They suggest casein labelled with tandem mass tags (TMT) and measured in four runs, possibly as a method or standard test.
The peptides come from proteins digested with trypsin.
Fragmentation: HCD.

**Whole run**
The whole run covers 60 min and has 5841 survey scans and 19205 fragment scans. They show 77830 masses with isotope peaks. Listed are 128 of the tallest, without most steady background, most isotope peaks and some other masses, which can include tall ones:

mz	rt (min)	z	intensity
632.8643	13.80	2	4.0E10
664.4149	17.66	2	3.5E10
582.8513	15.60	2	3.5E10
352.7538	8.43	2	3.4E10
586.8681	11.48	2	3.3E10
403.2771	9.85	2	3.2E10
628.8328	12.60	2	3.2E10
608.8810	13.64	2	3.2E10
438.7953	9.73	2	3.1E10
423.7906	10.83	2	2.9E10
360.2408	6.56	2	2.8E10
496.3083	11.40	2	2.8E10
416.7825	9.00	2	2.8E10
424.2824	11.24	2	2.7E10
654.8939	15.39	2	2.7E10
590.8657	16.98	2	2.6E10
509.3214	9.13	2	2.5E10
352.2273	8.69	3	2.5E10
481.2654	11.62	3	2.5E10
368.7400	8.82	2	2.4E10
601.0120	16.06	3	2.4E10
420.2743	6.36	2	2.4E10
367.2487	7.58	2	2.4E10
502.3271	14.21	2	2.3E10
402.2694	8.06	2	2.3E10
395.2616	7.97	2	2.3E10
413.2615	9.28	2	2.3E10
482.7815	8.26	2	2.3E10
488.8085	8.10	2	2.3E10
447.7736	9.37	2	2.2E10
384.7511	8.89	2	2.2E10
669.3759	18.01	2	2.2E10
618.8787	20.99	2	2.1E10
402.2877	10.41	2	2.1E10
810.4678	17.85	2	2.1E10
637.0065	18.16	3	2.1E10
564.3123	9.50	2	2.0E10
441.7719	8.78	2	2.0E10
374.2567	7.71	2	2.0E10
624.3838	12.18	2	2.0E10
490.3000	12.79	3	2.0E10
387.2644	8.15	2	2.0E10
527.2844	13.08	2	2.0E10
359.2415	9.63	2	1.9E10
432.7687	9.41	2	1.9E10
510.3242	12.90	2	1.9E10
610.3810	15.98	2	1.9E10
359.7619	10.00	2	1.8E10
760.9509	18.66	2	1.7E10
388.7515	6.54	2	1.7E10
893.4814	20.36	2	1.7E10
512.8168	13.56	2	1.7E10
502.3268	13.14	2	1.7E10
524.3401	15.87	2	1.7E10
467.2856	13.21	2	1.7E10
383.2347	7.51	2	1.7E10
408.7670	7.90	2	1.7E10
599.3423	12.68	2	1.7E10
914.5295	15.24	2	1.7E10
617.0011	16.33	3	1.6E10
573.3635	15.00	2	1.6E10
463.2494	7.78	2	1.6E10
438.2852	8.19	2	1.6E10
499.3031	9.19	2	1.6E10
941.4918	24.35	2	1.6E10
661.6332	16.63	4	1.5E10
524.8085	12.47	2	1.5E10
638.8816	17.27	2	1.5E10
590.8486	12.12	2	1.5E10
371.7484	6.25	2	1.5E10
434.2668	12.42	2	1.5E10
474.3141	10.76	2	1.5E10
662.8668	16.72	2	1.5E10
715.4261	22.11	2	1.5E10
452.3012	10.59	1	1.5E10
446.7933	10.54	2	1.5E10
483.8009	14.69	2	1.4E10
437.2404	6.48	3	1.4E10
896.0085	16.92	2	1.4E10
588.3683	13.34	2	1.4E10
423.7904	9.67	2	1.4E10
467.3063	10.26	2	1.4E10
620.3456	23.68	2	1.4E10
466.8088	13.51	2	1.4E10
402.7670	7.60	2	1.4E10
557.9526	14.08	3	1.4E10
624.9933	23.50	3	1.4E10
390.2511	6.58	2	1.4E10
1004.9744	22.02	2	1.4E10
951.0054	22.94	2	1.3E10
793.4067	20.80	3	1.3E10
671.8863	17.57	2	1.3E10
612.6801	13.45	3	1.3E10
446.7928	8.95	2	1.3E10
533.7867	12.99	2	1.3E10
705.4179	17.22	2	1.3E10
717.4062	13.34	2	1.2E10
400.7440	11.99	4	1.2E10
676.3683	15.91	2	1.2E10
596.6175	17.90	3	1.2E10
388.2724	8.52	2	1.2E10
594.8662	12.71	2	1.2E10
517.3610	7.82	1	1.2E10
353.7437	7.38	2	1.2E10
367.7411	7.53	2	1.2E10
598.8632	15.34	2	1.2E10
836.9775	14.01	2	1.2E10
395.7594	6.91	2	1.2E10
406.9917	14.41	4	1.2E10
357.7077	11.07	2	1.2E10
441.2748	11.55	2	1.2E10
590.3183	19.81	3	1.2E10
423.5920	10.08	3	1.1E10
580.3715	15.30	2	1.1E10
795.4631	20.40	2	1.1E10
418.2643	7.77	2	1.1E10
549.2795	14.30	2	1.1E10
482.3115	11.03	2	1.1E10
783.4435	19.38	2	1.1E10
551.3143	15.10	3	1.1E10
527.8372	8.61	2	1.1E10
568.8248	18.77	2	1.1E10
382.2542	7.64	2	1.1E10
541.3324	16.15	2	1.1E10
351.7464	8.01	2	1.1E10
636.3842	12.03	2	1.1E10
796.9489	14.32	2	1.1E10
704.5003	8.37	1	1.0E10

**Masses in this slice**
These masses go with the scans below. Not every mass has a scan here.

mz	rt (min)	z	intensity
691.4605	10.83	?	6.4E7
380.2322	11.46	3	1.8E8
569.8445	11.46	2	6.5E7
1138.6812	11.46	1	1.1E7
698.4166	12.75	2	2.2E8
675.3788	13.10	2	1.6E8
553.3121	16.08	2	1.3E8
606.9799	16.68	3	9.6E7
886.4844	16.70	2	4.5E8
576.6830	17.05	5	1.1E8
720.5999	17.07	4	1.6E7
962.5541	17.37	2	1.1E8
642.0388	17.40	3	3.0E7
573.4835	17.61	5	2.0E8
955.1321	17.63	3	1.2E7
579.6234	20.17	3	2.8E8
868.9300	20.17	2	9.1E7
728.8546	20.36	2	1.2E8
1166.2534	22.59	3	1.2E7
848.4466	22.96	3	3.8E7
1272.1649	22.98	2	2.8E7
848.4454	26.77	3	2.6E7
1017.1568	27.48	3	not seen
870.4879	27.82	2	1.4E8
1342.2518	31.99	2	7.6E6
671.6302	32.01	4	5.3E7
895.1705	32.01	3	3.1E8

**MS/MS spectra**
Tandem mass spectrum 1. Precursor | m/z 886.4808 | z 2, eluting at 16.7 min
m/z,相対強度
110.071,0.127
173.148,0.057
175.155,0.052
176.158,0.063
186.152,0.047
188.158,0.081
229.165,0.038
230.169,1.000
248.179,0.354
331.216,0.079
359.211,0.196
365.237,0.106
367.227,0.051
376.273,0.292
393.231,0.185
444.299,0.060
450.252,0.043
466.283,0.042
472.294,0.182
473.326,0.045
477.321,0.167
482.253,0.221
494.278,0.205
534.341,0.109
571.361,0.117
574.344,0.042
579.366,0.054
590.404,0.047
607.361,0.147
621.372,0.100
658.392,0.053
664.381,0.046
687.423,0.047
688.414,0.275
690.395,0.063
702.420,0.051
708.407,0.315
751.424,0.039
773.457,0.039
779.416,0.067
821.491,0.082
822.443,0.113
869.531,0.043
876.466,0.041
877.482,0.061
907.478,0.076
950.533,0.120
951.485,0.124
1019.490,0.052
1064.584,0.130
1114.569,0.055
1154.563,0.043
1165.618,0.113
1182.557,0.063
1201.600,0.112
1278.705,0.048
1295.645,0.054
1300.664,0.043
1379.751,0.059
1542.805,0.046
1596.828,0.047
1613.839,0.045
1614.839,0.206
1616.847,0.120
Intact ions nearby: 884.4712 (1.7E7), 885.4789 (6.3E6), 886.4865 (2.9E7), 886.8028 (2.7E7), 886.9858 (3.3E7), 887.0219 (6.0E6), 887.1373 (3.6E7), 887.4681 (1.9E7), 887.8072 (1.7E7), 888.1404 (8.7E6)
Suggested sequence: (+229.16)-ELVSGGSC(+57.02)YITK(+229.16) (0.98)
Peak annotations:
- whole tag, 230.169
- y1+, 376.273
- b1+, 359.211
- b2+, 472.294
- y2+, 477.321
- b3+, 571.361
- y9+, 1201.600
- a1+, 331.216
- b9+, 1182.557
- parent-H2O++, 877.482
- a2+, 444.299
- y8+, 1114.569
- b10+, 1295.645
- b4+, 658.392
- b8+, 1019.490
- y3+, 590.404
- a9+, 1154.563
- y10+, 1300.664
Apparently also in the isolation window: (+229.16)-YTLTLENSSGTK(+229.16) [z=2] - b2+ 494.278, y3+ 534.341, b3+ 607.361, y4+ 621.372, b4+ 708.407, b5+ 821.491, y6+ 822.443, b6+ 950.533, y7+ 951.485, y9+ 1165.618, y10+ 1278.705, y11+ 1379.751

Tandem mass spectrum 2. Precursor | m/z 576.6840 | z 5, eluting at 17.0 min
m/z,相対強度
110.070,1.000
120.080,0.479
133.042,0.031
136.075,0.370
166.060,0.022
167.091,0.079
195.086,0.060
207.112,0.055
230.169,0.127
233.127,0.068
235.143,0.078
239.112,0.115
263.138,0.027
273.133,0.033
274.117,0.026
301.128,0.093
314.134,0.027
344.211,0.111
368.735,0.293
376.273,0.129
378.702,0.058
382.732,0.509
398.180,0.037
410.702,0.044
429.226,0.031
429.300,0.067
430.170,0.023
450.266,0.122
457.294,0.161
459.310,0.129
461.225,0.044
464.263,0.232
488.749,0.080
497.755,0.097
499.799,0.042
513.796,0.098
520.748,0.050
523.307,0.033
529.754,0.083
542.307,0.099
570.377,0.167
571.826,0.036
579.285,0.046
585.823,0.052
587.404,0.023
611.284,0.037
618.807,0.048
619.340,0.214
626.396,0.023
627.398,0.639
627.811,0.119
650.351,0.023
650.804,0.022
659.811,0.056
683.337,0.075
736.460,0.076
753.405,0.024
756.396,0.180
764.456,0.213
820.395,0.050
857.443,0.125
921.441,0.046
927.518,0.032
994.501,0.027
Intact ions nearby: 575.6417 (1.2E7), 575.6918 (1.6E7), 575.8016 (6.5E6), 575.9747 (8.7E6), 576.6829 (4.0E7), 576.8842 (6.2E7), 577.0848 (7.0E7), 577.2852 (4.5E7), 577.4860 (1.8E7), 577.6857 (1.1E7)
Suggested sequence: (+229.16)-NILGHYVGSFEDPYHTHC(+57.02)M(+15.99)K(+229.16) (0.99)
Peak annotations:
- Imm-H, 110.070
- b4+, 627.398
- b5++, 382.732
- Imm-F, 120.080
- Imm-Y, 136.075
- b6++, 464.263
- y3-CH4SO+, 619.340
- b5+, 764.456
- y4-CH4SO+, 756.396
- b3+, 570.377
- b2+, 457.294
- y1+, 376.273
- y2-CH4SO+, 459.310
- whole tag, 230.169
- y5-CH4SO+, 857.443
- y8-CH4SO++, 627.811
- int HT, 239.112
- b1+, 344.211
- b8++, 542.307
- b7++, 513.796
- y6-CH4SO++, 497.755
- int HY, 301.128
- y6++, 529.754
- int GH-CO, 167.091
- int YV-CO, 235.143
- a5+, 736.460
- y3+, 683.337
- a2+, 429.300
- int GH, 195.086
- y4-CH4SO++, 378.702
- y8++, 659.811
- b9++, 585.823
- y4+, 820.395
- y6-H2O++, 520.748
- y7-CH4SO++, 579.285
- y5+, 921.441
- y5++, 461.225
- y4++, 410.702
- int PYH, 398.180
- y7++, 611.284
- y2+, 523.307
- int HY-CO, 273.133
- b6+, 927.518
- Imm-C(cam), 133.042
- y5-CH4SO++, 429.226
- int YV, 263.138
- y6-CH4SO+, 994.501
- b10-H2O++, 650.351
- y8-H2O++, 650.804

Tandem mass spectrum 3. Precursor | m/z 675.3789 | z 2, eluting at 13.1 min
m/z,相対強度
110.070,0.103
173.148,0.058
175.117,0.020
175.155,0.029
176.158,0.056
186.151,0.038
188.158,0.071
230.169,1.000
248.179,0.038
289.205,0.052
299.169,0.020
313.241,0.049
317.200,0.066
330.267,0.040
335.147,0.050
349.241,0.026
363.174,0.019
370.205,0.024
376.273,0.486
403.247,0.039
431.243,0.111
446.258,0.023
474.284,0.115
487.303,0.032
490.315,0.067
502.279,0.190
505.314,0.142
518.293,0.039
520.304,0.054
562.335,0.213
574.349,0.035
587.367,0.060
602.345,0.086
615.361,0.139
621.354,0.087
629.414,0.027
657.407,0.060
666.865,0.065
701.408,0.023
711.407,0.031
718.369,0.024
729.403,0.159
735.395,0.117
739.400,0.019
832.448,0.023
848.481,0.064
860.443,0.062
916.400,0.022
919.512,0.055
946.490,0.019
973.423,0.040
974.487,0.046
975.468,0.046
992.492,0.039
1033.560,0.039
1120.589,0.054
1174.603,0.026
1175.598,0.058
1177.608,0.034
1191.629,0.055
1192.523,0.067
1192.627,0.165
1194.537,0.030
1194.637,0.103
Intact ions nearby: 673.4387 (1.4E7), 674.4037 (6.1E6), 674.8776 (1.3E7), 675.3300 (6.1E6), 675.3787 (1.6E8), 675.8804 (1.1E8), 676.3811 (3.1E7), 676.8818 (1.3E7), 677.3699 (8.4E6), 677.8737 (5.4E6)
Suggested sequence: (+229.16)-SNALNMNK(+229.16) (0.99)
Peak annotations:
- whole tag, 230.169
- y1+, 376.273
- b3+, 502.279
- b5+, 729.403
- b4+, 615.361
- y4+, 735.395
- a3+, 474.284
- b2+, 431.243
- y3+, 621.354
- y2+, 490.315
- b1+, 317.200
- parent-NH3++, 666.865
- y5+, 848.481
- b6+, 860.443
- a4+, 587.367
- y6+, 919.512
- a1+, 289.205
- b7+, 974.487
- a2+, 403.247
- y7+, 1033.560
- y4-NH3+, 718.369
- a6+, 832.448
- a5+, 701.408
- int NAL, 299.169
- a7+, 946.490

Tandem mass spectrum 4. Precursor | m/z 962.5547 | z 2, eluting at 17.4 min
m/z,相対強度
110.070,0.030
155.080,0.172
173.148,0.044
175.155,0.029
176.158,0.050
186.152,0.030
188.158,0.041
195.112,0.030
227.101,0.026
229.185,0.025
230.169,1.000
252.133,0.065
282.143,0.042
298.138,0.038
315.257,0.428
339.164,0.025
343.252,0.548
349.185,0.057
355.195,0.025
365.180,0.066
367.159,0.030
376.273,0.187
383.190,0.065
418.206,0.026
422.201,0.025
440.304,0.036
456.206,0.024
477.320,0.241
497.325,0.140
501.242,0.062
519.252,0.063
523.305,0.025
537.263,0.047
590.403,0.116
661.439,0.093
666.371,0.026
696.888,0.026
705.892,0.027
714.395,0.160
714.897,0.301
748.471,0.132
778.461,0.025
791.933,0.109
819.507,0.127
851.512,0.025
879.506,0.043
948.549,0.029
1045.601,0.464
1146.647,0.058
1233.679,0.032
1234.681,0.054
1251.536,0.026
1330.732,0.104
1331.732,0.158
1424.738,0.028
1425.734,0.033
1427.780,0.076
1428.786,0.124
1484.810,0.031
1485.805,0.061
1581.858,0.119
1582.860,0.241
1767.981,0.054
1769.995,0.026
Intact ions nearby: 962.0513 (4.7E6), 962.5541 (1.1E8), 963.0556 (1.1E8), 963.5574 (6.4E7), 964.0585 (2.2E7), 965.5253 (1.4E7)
Suggested sequence: (+229.16)-LPGPPSTPEASAITK(+229.16) (0.99)
Peak annotations:
- whole tag, 230.169
- b1+, 343.252
- y8+, 1045.601
- a1+, 315.257
- y2+, 477.320
- y1+, 376.273
- int PG, 155.080
- y12++, 714.395
- y11+ isotope, 1331.732
- b3+, 497.325
- y5+, 748.471
- y6+, 819.507
- y12+ isotope, 1428.786
- y14+, 1581.858
- y3+, 590.403
- y11+, 1330.732
- y4+, 661.439
- y12+, 1427.780
- int PGP, 252.133
- int PPST, 383.190
- y9+, 1146.647
- int PGPP, 349.185
- int PGPPST, 537.263
- b7+, 879.506
- int PPS, 282.143
- int PEA, 298.138
- b2+, 440.304
- y10+, 1233.679
- y13+, 1484.810
- int PP, 195.112
- y7+, 948.549
- int PE, 227.101
- int GPPS, 339.164
- y8++, 523.305
- b6+, 778.461
- a7+, 851.512
- int PEASA, 456.206

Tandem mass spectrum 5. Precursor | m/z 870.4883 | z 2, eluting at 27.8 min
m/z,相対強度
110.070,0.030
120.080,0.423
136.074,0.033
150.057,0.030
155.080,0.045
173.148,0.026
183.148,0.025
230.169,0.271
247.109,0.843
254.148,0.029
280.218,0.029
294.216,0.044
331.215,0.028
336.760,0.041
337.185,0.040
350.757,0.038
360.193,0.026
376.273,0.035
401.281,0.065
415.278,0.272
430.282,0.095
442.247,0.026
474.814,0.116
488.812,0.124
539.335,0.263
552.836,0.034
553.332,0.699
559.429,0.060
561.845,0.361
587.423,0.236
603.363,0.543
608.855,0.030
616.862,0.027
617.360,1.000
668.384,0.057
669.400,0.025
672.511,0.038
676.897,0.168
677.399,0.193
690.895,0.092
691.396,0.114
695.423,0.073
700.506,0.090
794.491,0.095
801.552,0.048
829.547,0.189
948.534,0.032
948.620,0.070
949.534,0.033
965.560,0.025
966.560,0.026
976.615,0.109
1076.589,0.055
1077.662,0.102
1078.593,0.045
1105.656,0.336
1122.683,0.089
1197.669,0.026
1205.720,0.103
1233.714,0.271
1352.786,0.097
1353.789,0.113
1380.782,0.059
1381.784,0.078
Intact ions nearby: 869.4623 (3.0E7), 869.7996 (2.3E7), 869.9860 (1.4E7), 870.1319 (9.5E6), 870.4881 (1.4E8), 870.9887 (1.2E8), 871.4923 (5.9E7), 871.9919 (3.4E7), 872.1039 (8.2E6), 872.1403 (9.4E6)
Suggested sequence: not identified

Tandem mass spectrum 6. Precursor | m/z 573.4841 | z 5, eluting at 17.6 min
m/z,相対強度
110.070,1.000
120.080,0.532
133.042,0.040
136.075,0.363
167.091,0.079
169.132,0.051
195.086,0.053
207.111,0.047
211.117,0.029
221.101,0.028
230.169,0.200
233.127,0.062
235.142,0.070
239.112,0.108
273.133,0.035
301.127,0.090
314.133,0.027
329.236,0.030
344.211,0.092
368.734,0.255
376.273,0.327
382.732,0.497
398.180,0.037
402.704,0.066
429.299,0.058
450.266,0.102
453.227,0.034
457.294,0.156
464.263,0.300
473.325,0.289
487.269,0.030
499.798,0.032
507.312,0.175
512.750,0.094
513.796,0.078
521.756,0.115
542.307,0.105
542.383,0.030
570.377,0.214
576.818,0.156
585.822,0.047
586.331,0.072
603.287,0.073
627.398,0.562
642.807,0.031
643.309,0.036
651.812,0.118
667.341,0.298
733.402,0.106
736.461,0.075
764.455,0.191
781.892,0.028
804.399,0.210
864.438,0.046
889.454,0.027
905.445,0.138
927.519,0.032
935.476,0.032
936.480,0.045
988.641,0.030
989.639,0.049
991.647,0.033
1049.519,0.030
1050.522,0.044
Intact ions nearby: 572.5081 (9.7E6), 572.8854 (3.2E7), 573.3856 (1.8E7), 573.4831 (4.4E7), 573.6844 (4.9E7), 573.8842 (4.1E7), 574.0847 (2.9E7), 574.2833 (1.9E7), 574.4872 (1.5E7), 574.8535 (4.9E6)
Against scan 2, this peptide measures about 16.00 Da lighter. Shared peaks include that scan's b5+, b5++, b6+, b6++, b7++, b8++, b9++ and y1+. Moved by the same mass, divided by the ion's charge: that scan's y2+ to 507.312, y3+ to 667.341, y4+ to 804.399, y4++ to 402.704, y5+ to 905.445.
Suggested sequence: (+229.16)-NILGHYVGSFEDPYHTHC(+57.02)MK(+229.16) (0.99)
Peak annotations:
- Imm-H, 110.070
- b4+, 627.398
- Imm-F, 120.080
- b5++, 382.732
- Imm-Y, 136.075
- y1+, 376.273
- b6++, 464.263
- y3+, 667.341
- b3+, 570.377
- y4+, 804.399
- whole tag, 230.169
- b5+, 764.455
- y2+, 507.312
- b2+, 457.294
- b9-H2O++, 576.818
- y5+, 905.445
- y8++, 651.812
- y6++, 521.756
- int HT, 239.112
- b8++, 542.307
- y6-H2O++, 512.750
- b1+, 344.211
- int HY, 301.127
- int GH-CO, 167.091
- b7++, 513.796
- a5+, 736.461
- y7++, 603.287
- y4++, 402.704
- a2+, 429.299
- int GH, 195.086
- b9++, 585.822
- Imm-C(cam), 133.042
- int PYH, 398.180
- y8-H2O++ isotope, 643.309
- int HY-CO, 273.133
- y5++, 453.227
- b6+, 927.519
- y8-H2O++, 642.807
- a3+, 542.383
- int HT-CO, 211.117
- int HT-H2O, 221.101

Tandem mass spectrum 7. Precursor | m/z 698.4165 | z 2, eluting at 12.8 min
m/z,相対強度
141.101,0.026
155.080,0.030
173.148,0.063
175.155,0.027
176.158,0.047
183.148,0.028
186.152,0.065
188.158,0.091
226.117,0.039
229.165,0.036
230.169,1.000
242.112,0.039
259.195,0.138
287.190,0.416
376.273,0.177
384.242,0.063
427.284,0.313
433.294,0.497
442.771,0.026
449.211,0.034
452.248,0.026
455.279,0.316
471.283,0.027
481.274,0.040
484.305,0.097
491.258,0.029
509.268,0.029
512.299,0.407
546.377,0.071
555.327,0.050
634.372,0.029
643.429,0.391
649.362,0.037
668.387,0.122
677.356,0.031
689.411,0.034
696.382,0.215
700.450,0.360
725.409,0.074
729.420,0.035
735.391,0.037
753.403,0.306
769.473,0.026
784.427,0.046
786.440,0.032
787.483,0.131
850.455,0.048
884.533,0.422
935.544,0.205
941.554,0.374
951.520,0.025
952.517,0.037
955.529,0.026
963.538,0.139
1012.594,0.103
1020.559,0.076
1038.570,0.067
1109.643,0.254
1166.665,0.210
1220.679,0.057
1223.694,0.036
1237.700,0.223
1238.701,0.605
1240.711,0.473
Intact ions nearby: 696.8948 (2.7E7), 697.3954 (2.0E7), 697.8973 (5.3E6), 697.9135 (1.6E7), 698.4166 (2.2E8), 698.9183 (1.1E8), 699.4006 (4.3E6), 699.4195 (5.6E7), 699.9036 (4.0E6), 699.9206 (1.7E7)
Suggested sequence: (+229.16)-GPAGPSGPIGK(+229.16) (0.99)
Peak annotations:
- whole tag, 230.169
- y2+, 433.294
- y7+, 884.533
- b1+, 287.190
- b4+, 512.299
- y4+, 643.429
- y8+, 941.554
- y5+, 700.450
- b3+, 455.279
- a3+, 427.284
- b7+, 753.403
- y10+, 1109.643
- b6+, 696.382
- a9+, 935.544
- y1+, 376.273
- b9+, 963.538
- a1+, 259.195
- y6+, 787.483
- a6+, 668.387
- y9+, 1012.594
- a4+, 484.305
- b10+, 1020.559
- a7+, 725.409
- y3+, 546.377
- b2+, 384.242
- y10++, 555.327
- b8+, 850.455
- int PAG, 226.117
- int GPS, 242.112
- b7-H2O+, 735.391
- parent-H2O++, 689.411
- int GP, 155.080
- int PSGPIG, 509.268
- y8++, 471.283
- int PSGPI, 452.248
- y7++, 442.771
- y6-H2O+, 769.473

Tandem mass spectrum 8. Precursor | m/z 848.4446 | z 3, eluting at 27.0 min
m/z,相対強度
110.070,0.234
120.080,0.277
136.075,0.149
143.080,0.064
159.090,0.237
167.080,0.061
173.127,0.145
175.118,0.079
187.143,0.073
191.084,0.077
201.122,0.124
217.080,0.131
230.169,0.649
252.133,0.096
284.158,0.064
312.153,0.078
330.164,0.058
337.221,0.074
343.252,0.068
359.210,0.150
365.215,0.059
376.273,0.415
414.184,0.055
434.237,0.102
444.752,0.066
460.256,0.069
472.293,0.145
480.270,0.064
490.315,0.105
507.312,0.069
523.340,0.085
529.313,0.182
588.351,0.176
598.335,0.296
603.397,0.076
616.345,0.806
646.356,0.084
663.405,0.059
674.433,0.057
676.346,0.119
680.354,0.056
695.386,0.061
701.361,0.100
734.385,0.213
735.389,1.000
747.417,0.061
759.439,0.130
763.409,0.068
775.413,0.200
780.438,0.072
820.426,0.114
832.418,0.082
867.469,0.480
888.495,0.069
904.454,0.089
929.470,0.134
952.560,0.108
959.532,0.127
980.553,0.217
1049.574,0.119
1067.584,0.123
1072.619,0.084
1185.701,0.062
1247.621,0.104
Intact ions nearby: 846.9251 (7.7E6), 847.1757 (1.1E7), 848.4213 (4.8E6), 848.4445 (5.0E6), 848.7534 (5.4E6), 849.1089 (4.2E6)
Suggested sequence: (+229.16)-IDSTISQDSAWYTATAINK(+229.16) (0.90)
Peak annotations:
- whole tag, 230.169
- y1+, 376.273
- Imm-W, 159.090
- Imm-Y, 136.075
- b5+, 759.439
- y2+, 490.315
- b10+, 1247.621
- b4+, 646.356
- y3+, 603.397
- b1+, 343.252
- y4+, 674.433

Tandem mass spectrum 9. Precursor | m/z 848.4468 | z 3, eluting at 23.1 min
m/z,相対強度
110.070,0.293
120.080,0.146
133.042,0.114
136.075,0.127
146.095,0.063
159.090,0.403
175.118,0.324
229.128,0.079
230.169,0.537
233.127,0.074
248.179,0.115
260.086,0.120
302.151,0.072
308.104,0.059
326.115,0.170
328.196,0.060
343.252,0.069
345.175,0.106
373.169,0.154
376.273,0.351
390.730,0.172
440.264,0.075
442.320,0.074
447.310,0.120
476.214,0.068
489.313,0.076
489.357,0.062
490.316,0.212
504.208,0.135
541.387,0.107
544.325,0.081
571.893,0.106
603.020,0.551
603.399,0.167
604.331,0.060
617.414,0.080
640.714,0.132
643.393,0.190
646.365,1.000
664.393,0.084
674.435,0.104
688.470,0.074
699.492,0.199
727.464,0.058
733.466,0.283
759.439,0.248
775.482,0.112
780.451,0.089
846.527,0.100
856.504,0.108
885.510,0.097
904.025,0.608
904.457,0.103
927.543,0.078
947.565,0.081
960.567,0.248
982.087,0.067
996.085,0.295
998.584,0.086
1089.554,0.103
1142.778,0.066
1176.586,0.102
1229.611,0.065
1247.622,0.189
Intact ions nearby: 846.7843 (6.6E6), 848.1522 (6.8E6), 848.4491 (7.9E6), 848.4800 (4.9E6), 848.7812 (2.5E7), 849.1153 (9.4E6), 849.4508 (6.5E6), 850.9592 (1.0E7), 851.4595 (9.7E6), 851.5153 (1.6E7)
The same precursor as scan 8, but 4 min earlier. The peaks in common include that scan's b1+, b5+, b10+, y1+, y2+, y3+ and y4+.
Suggested sequence: (+229.16)-IDSTISQDSAWYTATAINK(+229.16) (0.99)
Peak annotations:
- whole tag, 230.169
- Imm-W, 159.090
- y1+, 376.273
- b5+, 759.439
- y2+, 490.316
- b10+, 1247.622
- y3+, 603.399
- Imm-Y, 136.075
- y5+, 775.482
- int TATA, 345.175
- y4+, 674.435
- b8+, 1089.554
- b9+, 1176.586
- y7+, 947.565
- b2-H2O+, 440.264
- b1+, 343.252
- b10-H2O+, 1229.611

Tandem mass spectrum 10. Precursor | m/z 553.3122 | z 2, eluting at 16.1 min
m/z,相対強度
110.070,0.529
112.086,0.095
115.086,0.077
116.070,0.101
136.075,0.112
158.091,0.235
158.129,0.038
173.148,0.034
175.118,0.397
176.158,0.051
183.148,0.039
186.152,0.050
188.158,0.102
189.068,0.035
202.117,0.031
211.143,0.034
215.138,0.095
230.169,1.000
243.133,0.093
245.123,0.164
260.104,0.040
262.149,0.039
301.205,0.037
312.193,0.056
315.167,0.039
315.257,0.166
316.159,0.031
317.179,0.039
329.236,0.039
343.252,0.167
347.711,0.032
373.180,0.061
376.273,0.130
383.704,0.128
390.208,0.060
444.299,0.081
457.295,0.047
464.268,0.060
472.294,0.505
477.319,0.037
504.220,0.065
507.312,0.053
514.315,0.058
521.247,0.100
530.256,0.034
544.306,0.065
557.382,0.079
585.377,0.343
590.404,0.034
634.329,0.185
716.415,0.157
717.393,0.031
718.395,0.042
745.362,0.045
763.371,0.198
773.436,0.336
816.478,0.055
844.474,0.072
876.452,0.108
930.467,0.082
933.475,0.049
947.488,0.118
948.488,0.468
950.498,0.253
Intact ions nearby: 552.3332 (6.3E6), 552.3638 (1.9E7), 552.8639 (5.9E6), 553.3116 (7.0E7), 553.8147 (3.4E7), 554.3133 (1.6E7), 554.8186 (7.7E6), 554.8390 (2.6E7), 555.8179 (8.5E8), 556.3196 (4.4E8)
Suggested sequence: (+229.16)-IEIMGASR (0.99)
Peak annotations:
- whole tag, 230.169
- b2+, 472.294
- y1+, 175.118
- b3+, 585.377
- b5+, 773.436
- y1-NH3+, 158.091
- y7+, 763.371
- y6+, 634.329
- b1+, 343.252
- a1+, 315.257
- y2-NH3+, 245.123
- b4+, 716.415
- y5+, 521.247
- Imm-R-NH3, 112.086
- int EI-CO, 215.138
- int EI, 243.133
- a2+, 444.299
- a3+, 557.382
- b6+, 844.474
- y5-NH3+, 504.220
- parent-H2O++, 544.306
- y4-NH3+, 373.180
- y4+, 390.208
- a6+, 816.478
- y7-H2O+, 745.362
- int MGA, 260.104
- y2+, 262.149
- int MG, 189.068
- y3-NH3+, 316.159

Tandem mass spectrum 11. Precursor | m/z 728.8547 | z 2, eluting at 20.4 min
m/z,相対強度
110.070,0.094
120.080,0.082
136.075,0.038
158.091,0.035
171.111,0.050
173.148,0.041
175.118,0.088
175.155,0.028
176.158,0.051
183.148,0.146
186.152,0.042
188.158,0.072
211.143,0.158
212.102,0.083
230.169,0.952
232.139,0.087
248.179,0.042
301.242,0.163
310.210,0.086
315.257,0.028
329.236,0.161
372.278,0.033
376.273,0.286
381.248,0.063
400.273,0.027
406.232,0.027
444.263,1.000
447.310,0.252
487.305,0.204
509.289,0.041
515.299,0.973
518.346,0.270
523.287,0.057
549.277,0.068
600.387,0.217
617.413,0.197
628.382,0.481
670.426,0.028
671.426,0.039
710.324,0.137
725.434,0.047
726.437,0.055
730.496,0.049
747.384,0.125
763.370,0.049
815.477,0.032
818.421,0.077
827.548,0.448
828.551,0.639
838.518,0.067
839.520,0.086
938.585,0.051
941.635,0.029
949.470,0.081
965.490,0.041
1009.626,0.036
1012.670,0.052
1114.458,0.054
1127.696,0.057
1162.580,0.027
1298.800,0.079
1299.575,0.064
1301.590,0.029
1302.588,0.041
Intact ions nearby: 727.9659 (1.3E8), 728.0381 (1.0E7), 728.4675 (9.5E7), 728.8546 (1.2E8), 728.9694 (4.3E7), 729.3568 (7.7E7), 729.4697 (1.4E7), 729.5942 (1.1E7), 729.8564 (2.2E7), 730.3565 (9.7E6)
Suggested sequence: (+229.16)-LGMTDAFMEGR (0.90)
Peak annotations:
- whole tag, 230.169
- y6+, 710.324
- b5+, 747.384
- y1+, 175.118
- y2+, 232.139
- Imm-F, 120.080
- b6+, 818.421
- y10+, 1114.458
- b7+, 965.490
- y1-NH3+, 158.091
- a2+, 372.278
- a1+, 315.257
- b2+, 400.273
Apparently also in the isolation window: (+229.16)-VDAIPIVAAK(+229.16) [z=2] - y1+ 376.273, b2+ 444.263, y2+ 447.310, b3+ 515.299, y3+ 518.346, y4+ 617.413, b4+ 628.382, b5+ 725.434, y5+ 730.496, y6+ 827.548, b6+ 838.518

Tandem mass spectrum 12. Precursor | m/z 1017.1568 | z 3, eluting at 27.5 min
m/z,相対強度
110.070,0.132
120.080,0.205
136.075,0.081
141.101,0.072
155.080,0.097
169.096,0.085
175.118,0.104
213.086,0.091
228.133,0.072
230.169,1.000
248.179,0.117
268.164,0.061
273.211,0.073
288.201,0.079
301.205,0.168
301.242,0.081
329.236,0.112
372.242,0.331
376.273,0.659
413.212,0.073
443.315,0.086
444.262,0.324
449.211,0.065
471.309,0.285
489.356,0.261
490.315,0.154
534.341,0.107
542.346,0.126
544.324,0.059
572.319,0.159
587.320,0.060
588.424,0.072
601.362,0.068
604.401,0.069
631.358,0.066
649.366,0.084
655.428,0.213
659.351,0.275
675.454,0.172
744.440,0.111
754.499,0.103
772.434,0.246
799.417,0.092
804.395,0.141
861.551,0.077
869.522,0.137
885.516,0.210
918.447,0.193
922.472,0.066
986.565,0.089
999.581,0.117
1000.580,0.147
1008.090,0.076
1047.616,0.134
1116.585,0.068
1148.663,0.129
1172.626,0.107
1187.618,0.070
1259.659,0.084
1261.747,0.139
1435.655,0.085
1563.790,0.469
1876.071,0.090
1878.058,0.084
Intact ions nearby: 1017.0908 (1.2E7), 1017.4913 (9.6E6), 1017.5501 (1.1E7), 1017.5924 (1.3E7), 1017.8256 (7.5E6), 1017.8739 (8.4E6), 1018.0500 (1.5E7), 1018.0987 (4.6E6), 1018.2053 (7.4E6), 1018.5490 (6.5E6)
Suggested sequence: (+229.16)-ALGALVDSC(+57.02)APGLC(+57.02)PDWDSWDASK(+229.16) (0.99)
Peak annotations:
- whole tag, 230.169
- y1+, 376.273
- b3+, 471.309
- b5+, 655.428
- b1+, 301.205
- b7+, 869.522
- b4+, 542.346
- y3+, 534.341
- b6+, 754.499
- a3+, 443.315
- y10+, 1435.655
- y4+, 649.366
- a1+, 273.211
- b10+, 1187.618
- b9+, 1116.585
- y4-H2O+, 631.358
- y6+, 922.472
- int PGL, 268.164

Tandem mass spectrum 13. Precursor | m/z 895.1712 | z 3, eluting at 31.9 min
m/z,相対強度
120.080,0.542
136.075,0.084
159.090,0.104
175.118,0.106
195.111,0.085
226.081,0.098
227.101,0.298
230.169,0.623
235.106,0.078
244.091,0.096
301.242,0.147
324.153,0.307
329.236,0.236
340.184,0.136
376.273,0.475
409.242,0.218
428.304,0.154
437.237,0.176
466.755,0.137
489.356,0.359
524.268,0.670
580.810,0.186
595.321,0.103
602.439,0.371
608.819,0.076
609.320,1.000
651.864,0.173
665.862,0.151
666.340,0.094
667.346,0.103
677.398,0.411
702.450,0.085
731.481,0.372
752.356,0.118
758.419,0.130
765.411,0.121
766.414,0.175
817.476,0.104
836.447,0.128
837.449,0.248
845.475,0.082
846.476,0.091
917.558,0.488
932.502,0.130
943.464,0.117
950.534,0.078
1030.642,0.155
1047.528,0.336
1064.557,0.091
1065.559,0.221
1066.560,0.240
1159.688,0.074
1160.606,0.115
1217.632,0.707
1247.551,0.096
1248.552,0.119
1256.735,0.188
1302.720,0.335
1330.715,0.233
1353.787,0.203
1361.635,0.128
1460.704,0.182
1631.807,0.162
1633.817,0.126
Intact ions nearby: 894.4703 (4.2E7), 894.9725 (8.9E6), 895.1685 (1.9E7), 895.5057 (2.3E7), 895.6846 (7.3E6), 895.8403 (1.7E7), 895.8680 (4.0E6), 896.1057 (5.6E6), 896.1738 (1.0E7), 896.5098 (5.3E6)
Suggested sequence: (+229.16)-K(+229.16)DDDDLGIPPEIWELLK(+229.16) (0.99)
Peak annotations:
- b7++, 609.320
- b7+, 1217.632
- b5++, 524.268
- whole tag, 230.169
- y5+, 917.558
- y1+, 376.273
- y9++, 677.398
- y4+, 731.481
- y3+, 602.439
- y2+, 489.356
- b5+, 1047.528
- a8+, 1302.720
- int PPE, 324.153
- int PE, 227.101
- b8+, 1330.715
- b3++, 409.242
- y9+, 1353.787
- y8+, 1256.735
- b6++, 580.810
- int IPPE, 437.237
- y6+, 1030.642
- b8++, 665.862
- b4++, 466.755
- int PEI, 340.184
- b4+, 932.502
- int PPEIWE, 752.356
- b6+, 1160.606
- b3+, 817.476
- Imm-W, 159.090
- int PP, 195.111
- b2+, 702.450
- y7+, 1159.688

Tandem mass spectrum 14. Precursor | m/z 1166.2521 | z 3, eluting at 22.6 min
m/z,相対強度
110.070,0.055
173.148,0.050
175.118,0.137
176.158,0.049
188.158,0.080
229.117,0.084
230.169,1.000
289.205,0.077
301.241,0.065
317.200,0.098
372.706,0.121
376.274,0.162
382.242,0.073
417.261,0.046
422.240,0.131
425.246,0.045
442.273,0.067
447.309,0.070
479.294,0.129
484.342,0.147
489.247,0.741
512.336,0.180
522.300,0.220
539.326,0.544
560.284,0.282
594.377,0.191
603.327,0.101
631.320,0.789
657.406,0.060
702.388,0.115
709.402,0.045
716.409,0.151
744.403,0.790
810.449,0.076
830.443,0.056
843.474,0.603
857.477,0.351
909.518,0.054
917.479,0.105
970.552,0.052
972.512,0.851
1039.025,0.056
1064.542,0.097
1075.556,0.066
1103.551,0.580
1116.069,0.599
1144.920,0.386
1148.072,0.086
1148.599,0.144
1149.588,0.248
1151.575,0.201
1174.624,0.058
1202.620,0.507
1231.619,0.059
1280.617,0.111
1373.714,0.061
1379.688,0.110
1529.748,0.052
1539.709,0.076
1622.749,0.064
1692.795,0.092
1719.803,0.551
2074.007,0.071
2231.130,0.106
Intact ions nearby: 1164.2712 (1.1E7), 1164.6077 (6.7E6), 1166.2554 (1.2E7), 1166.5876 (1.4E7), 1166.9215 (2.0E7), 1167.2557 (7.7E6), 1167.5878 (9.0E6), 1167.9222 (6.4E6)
Suggested sequence: (+229.16)-SGDAAIVEMVPGK(+229.16)PM(+15.99)C(+57.02)VESFSQYPPLGR (0.99)
Peak annotations:
- whole tag, 230.169
- b8+, 972.512
- b6+, 744.403
- b5+, 631.320
- b3+, 489.247
- b7+, 843.474
- y18-CH4SO++, 1116.069
- b9+, 1103.551
- y15-CH4SO+, 1719.803
- y5+, 539.326
- b10+, 1202.620
- parent-CH4SO+++, 1144.920
- b13++, 857.477
- b4+, 560.284
- y5-NH3+, 522.300
- y10+, 1151.575
- int PGK(+229.16), 512.336
- a6+, 716.409
- y1+, 175.118
- y6+, 702.388
- y11+, 1280.617
- y12+, 1379.688
- y18-CH4SO+, 2231.130
- y8+, 917.479
- a5+, 603.327
- b1+, 317.200
- y9+, 1064.542
- y18++, 1148.072
- int VE, 229.117
- a1+, 289.205
- y13+, 1539.709
- y4+, 442.273
- a9+, 1075.556
- y14-CH4SO+, 1622.749
- a10+, 1174.624
- y7+, 830.443
- y4-NH3+, 425.246

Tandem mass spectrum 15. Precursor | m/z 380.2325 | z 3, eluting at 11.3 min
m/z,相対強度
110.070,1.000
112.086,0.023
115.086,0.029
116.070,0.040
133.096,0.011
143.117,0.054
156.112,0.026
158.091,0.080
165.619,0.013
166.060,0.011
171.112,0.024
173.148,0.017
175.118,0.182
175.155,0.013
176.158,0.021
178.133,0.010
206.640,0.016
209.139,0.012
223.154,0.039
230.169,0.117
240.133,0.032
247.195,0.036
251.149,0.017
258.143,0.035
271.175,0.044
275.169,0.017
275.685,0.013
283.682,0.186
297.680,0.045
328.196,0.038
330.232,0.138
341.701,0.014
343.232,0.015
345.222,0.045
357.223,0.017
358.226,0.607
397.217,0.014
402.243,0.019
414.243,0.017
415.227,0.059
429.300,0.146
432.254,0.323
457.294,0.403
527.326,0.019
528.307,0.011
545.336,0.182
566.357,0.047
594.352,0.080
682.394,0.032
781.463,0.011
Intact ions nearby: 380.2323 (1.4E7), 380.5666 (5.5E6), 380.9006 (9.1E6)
Suggested sequence: (+229.16)-QVHISGIR (0.99)
Peak annotations:
- Imm-H, 110.070
- b1+, 358.226
- b2+, 457.294
- y4+, 432.254
- y1+, 175.118
- y5+, 545.336
- a2+, 429.300
- a1+, 330.232
- whole tag, 230.169
- y1-NH3+, 158.091
- b3+, 594.352
- y4-NH3+, 415.227
- int GI-CO, 143.117
- a3+, 566.357
- y3+, 345.222
- b3++, 297.680
- y2-NH3+, 271.175
- int HI-CO, 223.154
- y3-NH3+, 328.196
- int ISG, 258.143
- int ISG-H2O, 240.133
- y6+, 682.394
- int GI, 171.112
- Imm-R-NH3, 112.086
- y5-H2O+, 527.326
- y4-H2O+, 414.243
- int HI, 251.149
- y6++, 341.701
- y5-NH3+, 528.307
- y7+, 781.463

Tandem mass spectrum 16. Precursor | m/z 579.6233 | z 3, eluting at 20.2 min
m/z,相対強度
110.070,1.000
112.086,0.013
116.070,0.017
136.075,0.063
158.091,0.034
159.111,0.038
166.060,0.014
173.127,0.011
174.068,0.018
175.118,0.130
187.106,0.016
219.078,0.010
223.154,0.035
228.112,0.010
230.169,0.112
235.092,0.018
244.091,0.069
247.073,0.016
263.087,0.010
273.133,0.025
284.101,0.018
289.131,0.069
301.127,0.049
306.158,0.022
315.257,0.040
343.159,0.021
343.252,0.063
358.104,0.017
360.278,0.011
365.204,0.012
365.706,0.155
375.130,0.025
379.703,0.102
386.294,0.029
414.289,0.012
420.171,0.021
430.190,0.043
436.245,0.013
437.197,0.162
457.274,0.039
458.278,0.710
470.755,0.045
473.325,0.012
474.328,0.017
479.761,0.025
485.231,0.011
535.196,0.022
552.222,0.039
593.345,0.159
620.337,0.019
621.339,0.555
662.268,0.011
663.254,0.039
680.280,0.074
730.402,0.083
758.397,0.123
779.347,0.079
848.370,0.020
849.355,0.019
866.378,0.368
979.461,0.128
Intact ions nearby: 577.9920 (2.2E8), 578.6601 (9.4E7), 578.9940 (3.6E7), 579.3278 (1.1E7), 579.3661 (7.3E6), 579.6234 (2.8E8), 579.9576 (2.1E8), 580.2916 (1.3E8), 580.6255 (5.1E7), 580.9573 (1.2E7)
Suggested sequence: (+229.16)-LDYHISVQDMMR (0.99)
Peak annotations:
- Imm-H, 110.070
- b2+, 458.278
- b3+, 621.339
- y7+, 866.378
- y3+, 437.197
- a3+, 593.345
- y1+, 175.118
- y8+, 979.461
- b4+, 758.397
- whole tag, 230.169
- b4++, 379.703
- a4+, 730.402
- y6+, 779.347
- y5+, 680.280
- int QD, 244.091
- y2-NH3+, 289.131
- b1+, 343.252
- Imm-Y, 136.075
- int YH, 301.127
- b6-H2O++, 470.755
- int SVQD, 430.190
- a1+, 315.257
- y4+, 552.222
- y5-NH3+, 663.254
- int SV-CO, 159.111
- y1-NH3+, 158.091
- b6++, 479.761
- int YH-CO, 273.133
- int QDM, 375.130
- y4-NH3+, 535.196
- y2+, 306.158
- y3-NH3+, 420.171
- int VQD, 343.159
- y7-H2O+, 848.370
- y7-NH3+, 849.355
- int MM-CO, 235.092
- int SV, 187.106
- int DM, 247.073
- b5++, 436.245
- Imm-R-NH3, 112.086
- y5-H2O+, 662.268
- int DM-CO, 219.078
- int MM, 263.087

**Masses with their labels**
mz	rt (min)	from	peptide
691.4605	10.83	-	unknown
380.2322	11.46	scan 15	(+229.16)-QVHISGIR
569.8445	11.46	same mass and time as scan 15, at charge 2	(+229.16)-QVHISGIR
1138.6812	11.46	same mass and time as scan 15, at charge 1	(+229.16)-QVHISGIR
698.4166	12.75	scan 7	(+229.16)-GPAGPSGPIGK(+229.16)
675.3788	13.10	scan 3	(+229.16)-SNALNMNK(+229.16)
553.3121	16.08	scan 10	(+229.16)-IEIMGASR
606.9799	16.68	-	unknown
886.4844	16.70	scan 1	(+229.16)-ELVSGGSC(+57.02)YITK(+229.16)
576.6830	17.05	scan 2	(+229.16)-NILGHYVGSFEDPYHTHC(+57.02)M(+15.99)K(+229.16)
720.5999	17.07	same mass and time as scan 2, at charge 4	(+229.16)-NILGHYVGSFEDPYHTHC(+57.02)M(+15.99)K(+229.16)
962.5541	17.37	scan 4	(+229.16)-LPGPPSTPEASAITK(+229.16)
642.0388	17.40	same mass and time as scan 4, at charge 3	(+229.16)-LPGPPSTPEASAITK(+229.16)
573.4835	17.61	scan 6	(+229.16)-NILGHYVGSFEDPYHTHC(+57.02)MK(+229.16)
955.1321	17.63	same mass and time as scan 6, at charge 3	(+229.16)-NILGHYVGSFEDPYHTHC(+57.02)MK(+229.16)
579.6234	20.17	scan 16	(+229.16)-LDYHISVQDMMR
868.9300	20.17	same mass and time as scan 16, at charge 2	(+229.16)-LDYHISVQDMMR
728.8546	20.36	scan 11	(+229.16)-LGMTDAFMEGR
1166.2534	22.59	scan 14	(+229.16)-SGDAAIVEMVPGK(+229.16)PM(+15.99)C(+57.02)VESFSQYPPLGR
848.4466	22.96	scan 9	(+229.16)-IDSTISQDSAWYTATAINK(+229.16)
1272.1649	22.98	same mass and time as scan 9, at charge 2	(+229.16)-IDSTISQDSAWYTATAINK(+229.16)
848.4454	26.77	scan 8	(+229.16)-IDSTISQDSAWYTATAINK(+229.16)
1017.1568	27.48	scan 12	(+229.16)-ALGALVDSC(+57.02)APGLC(+57.02)PDWDSWDASK(+229.16)
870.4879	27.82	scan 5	unknown
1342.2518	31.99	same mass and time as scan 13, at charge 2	(+229.16)-K(+229.16)DDDDLGIPPEIWELLK(+229.16)
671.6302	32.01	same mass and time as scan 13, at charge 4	(+229.16)-K(+229.16)DDDDLGIPPEIWELLK(+229.16)
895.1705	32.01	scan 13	(+229.16)-K(+229.16)DDDDLGIPPEIWELLK(+229.16)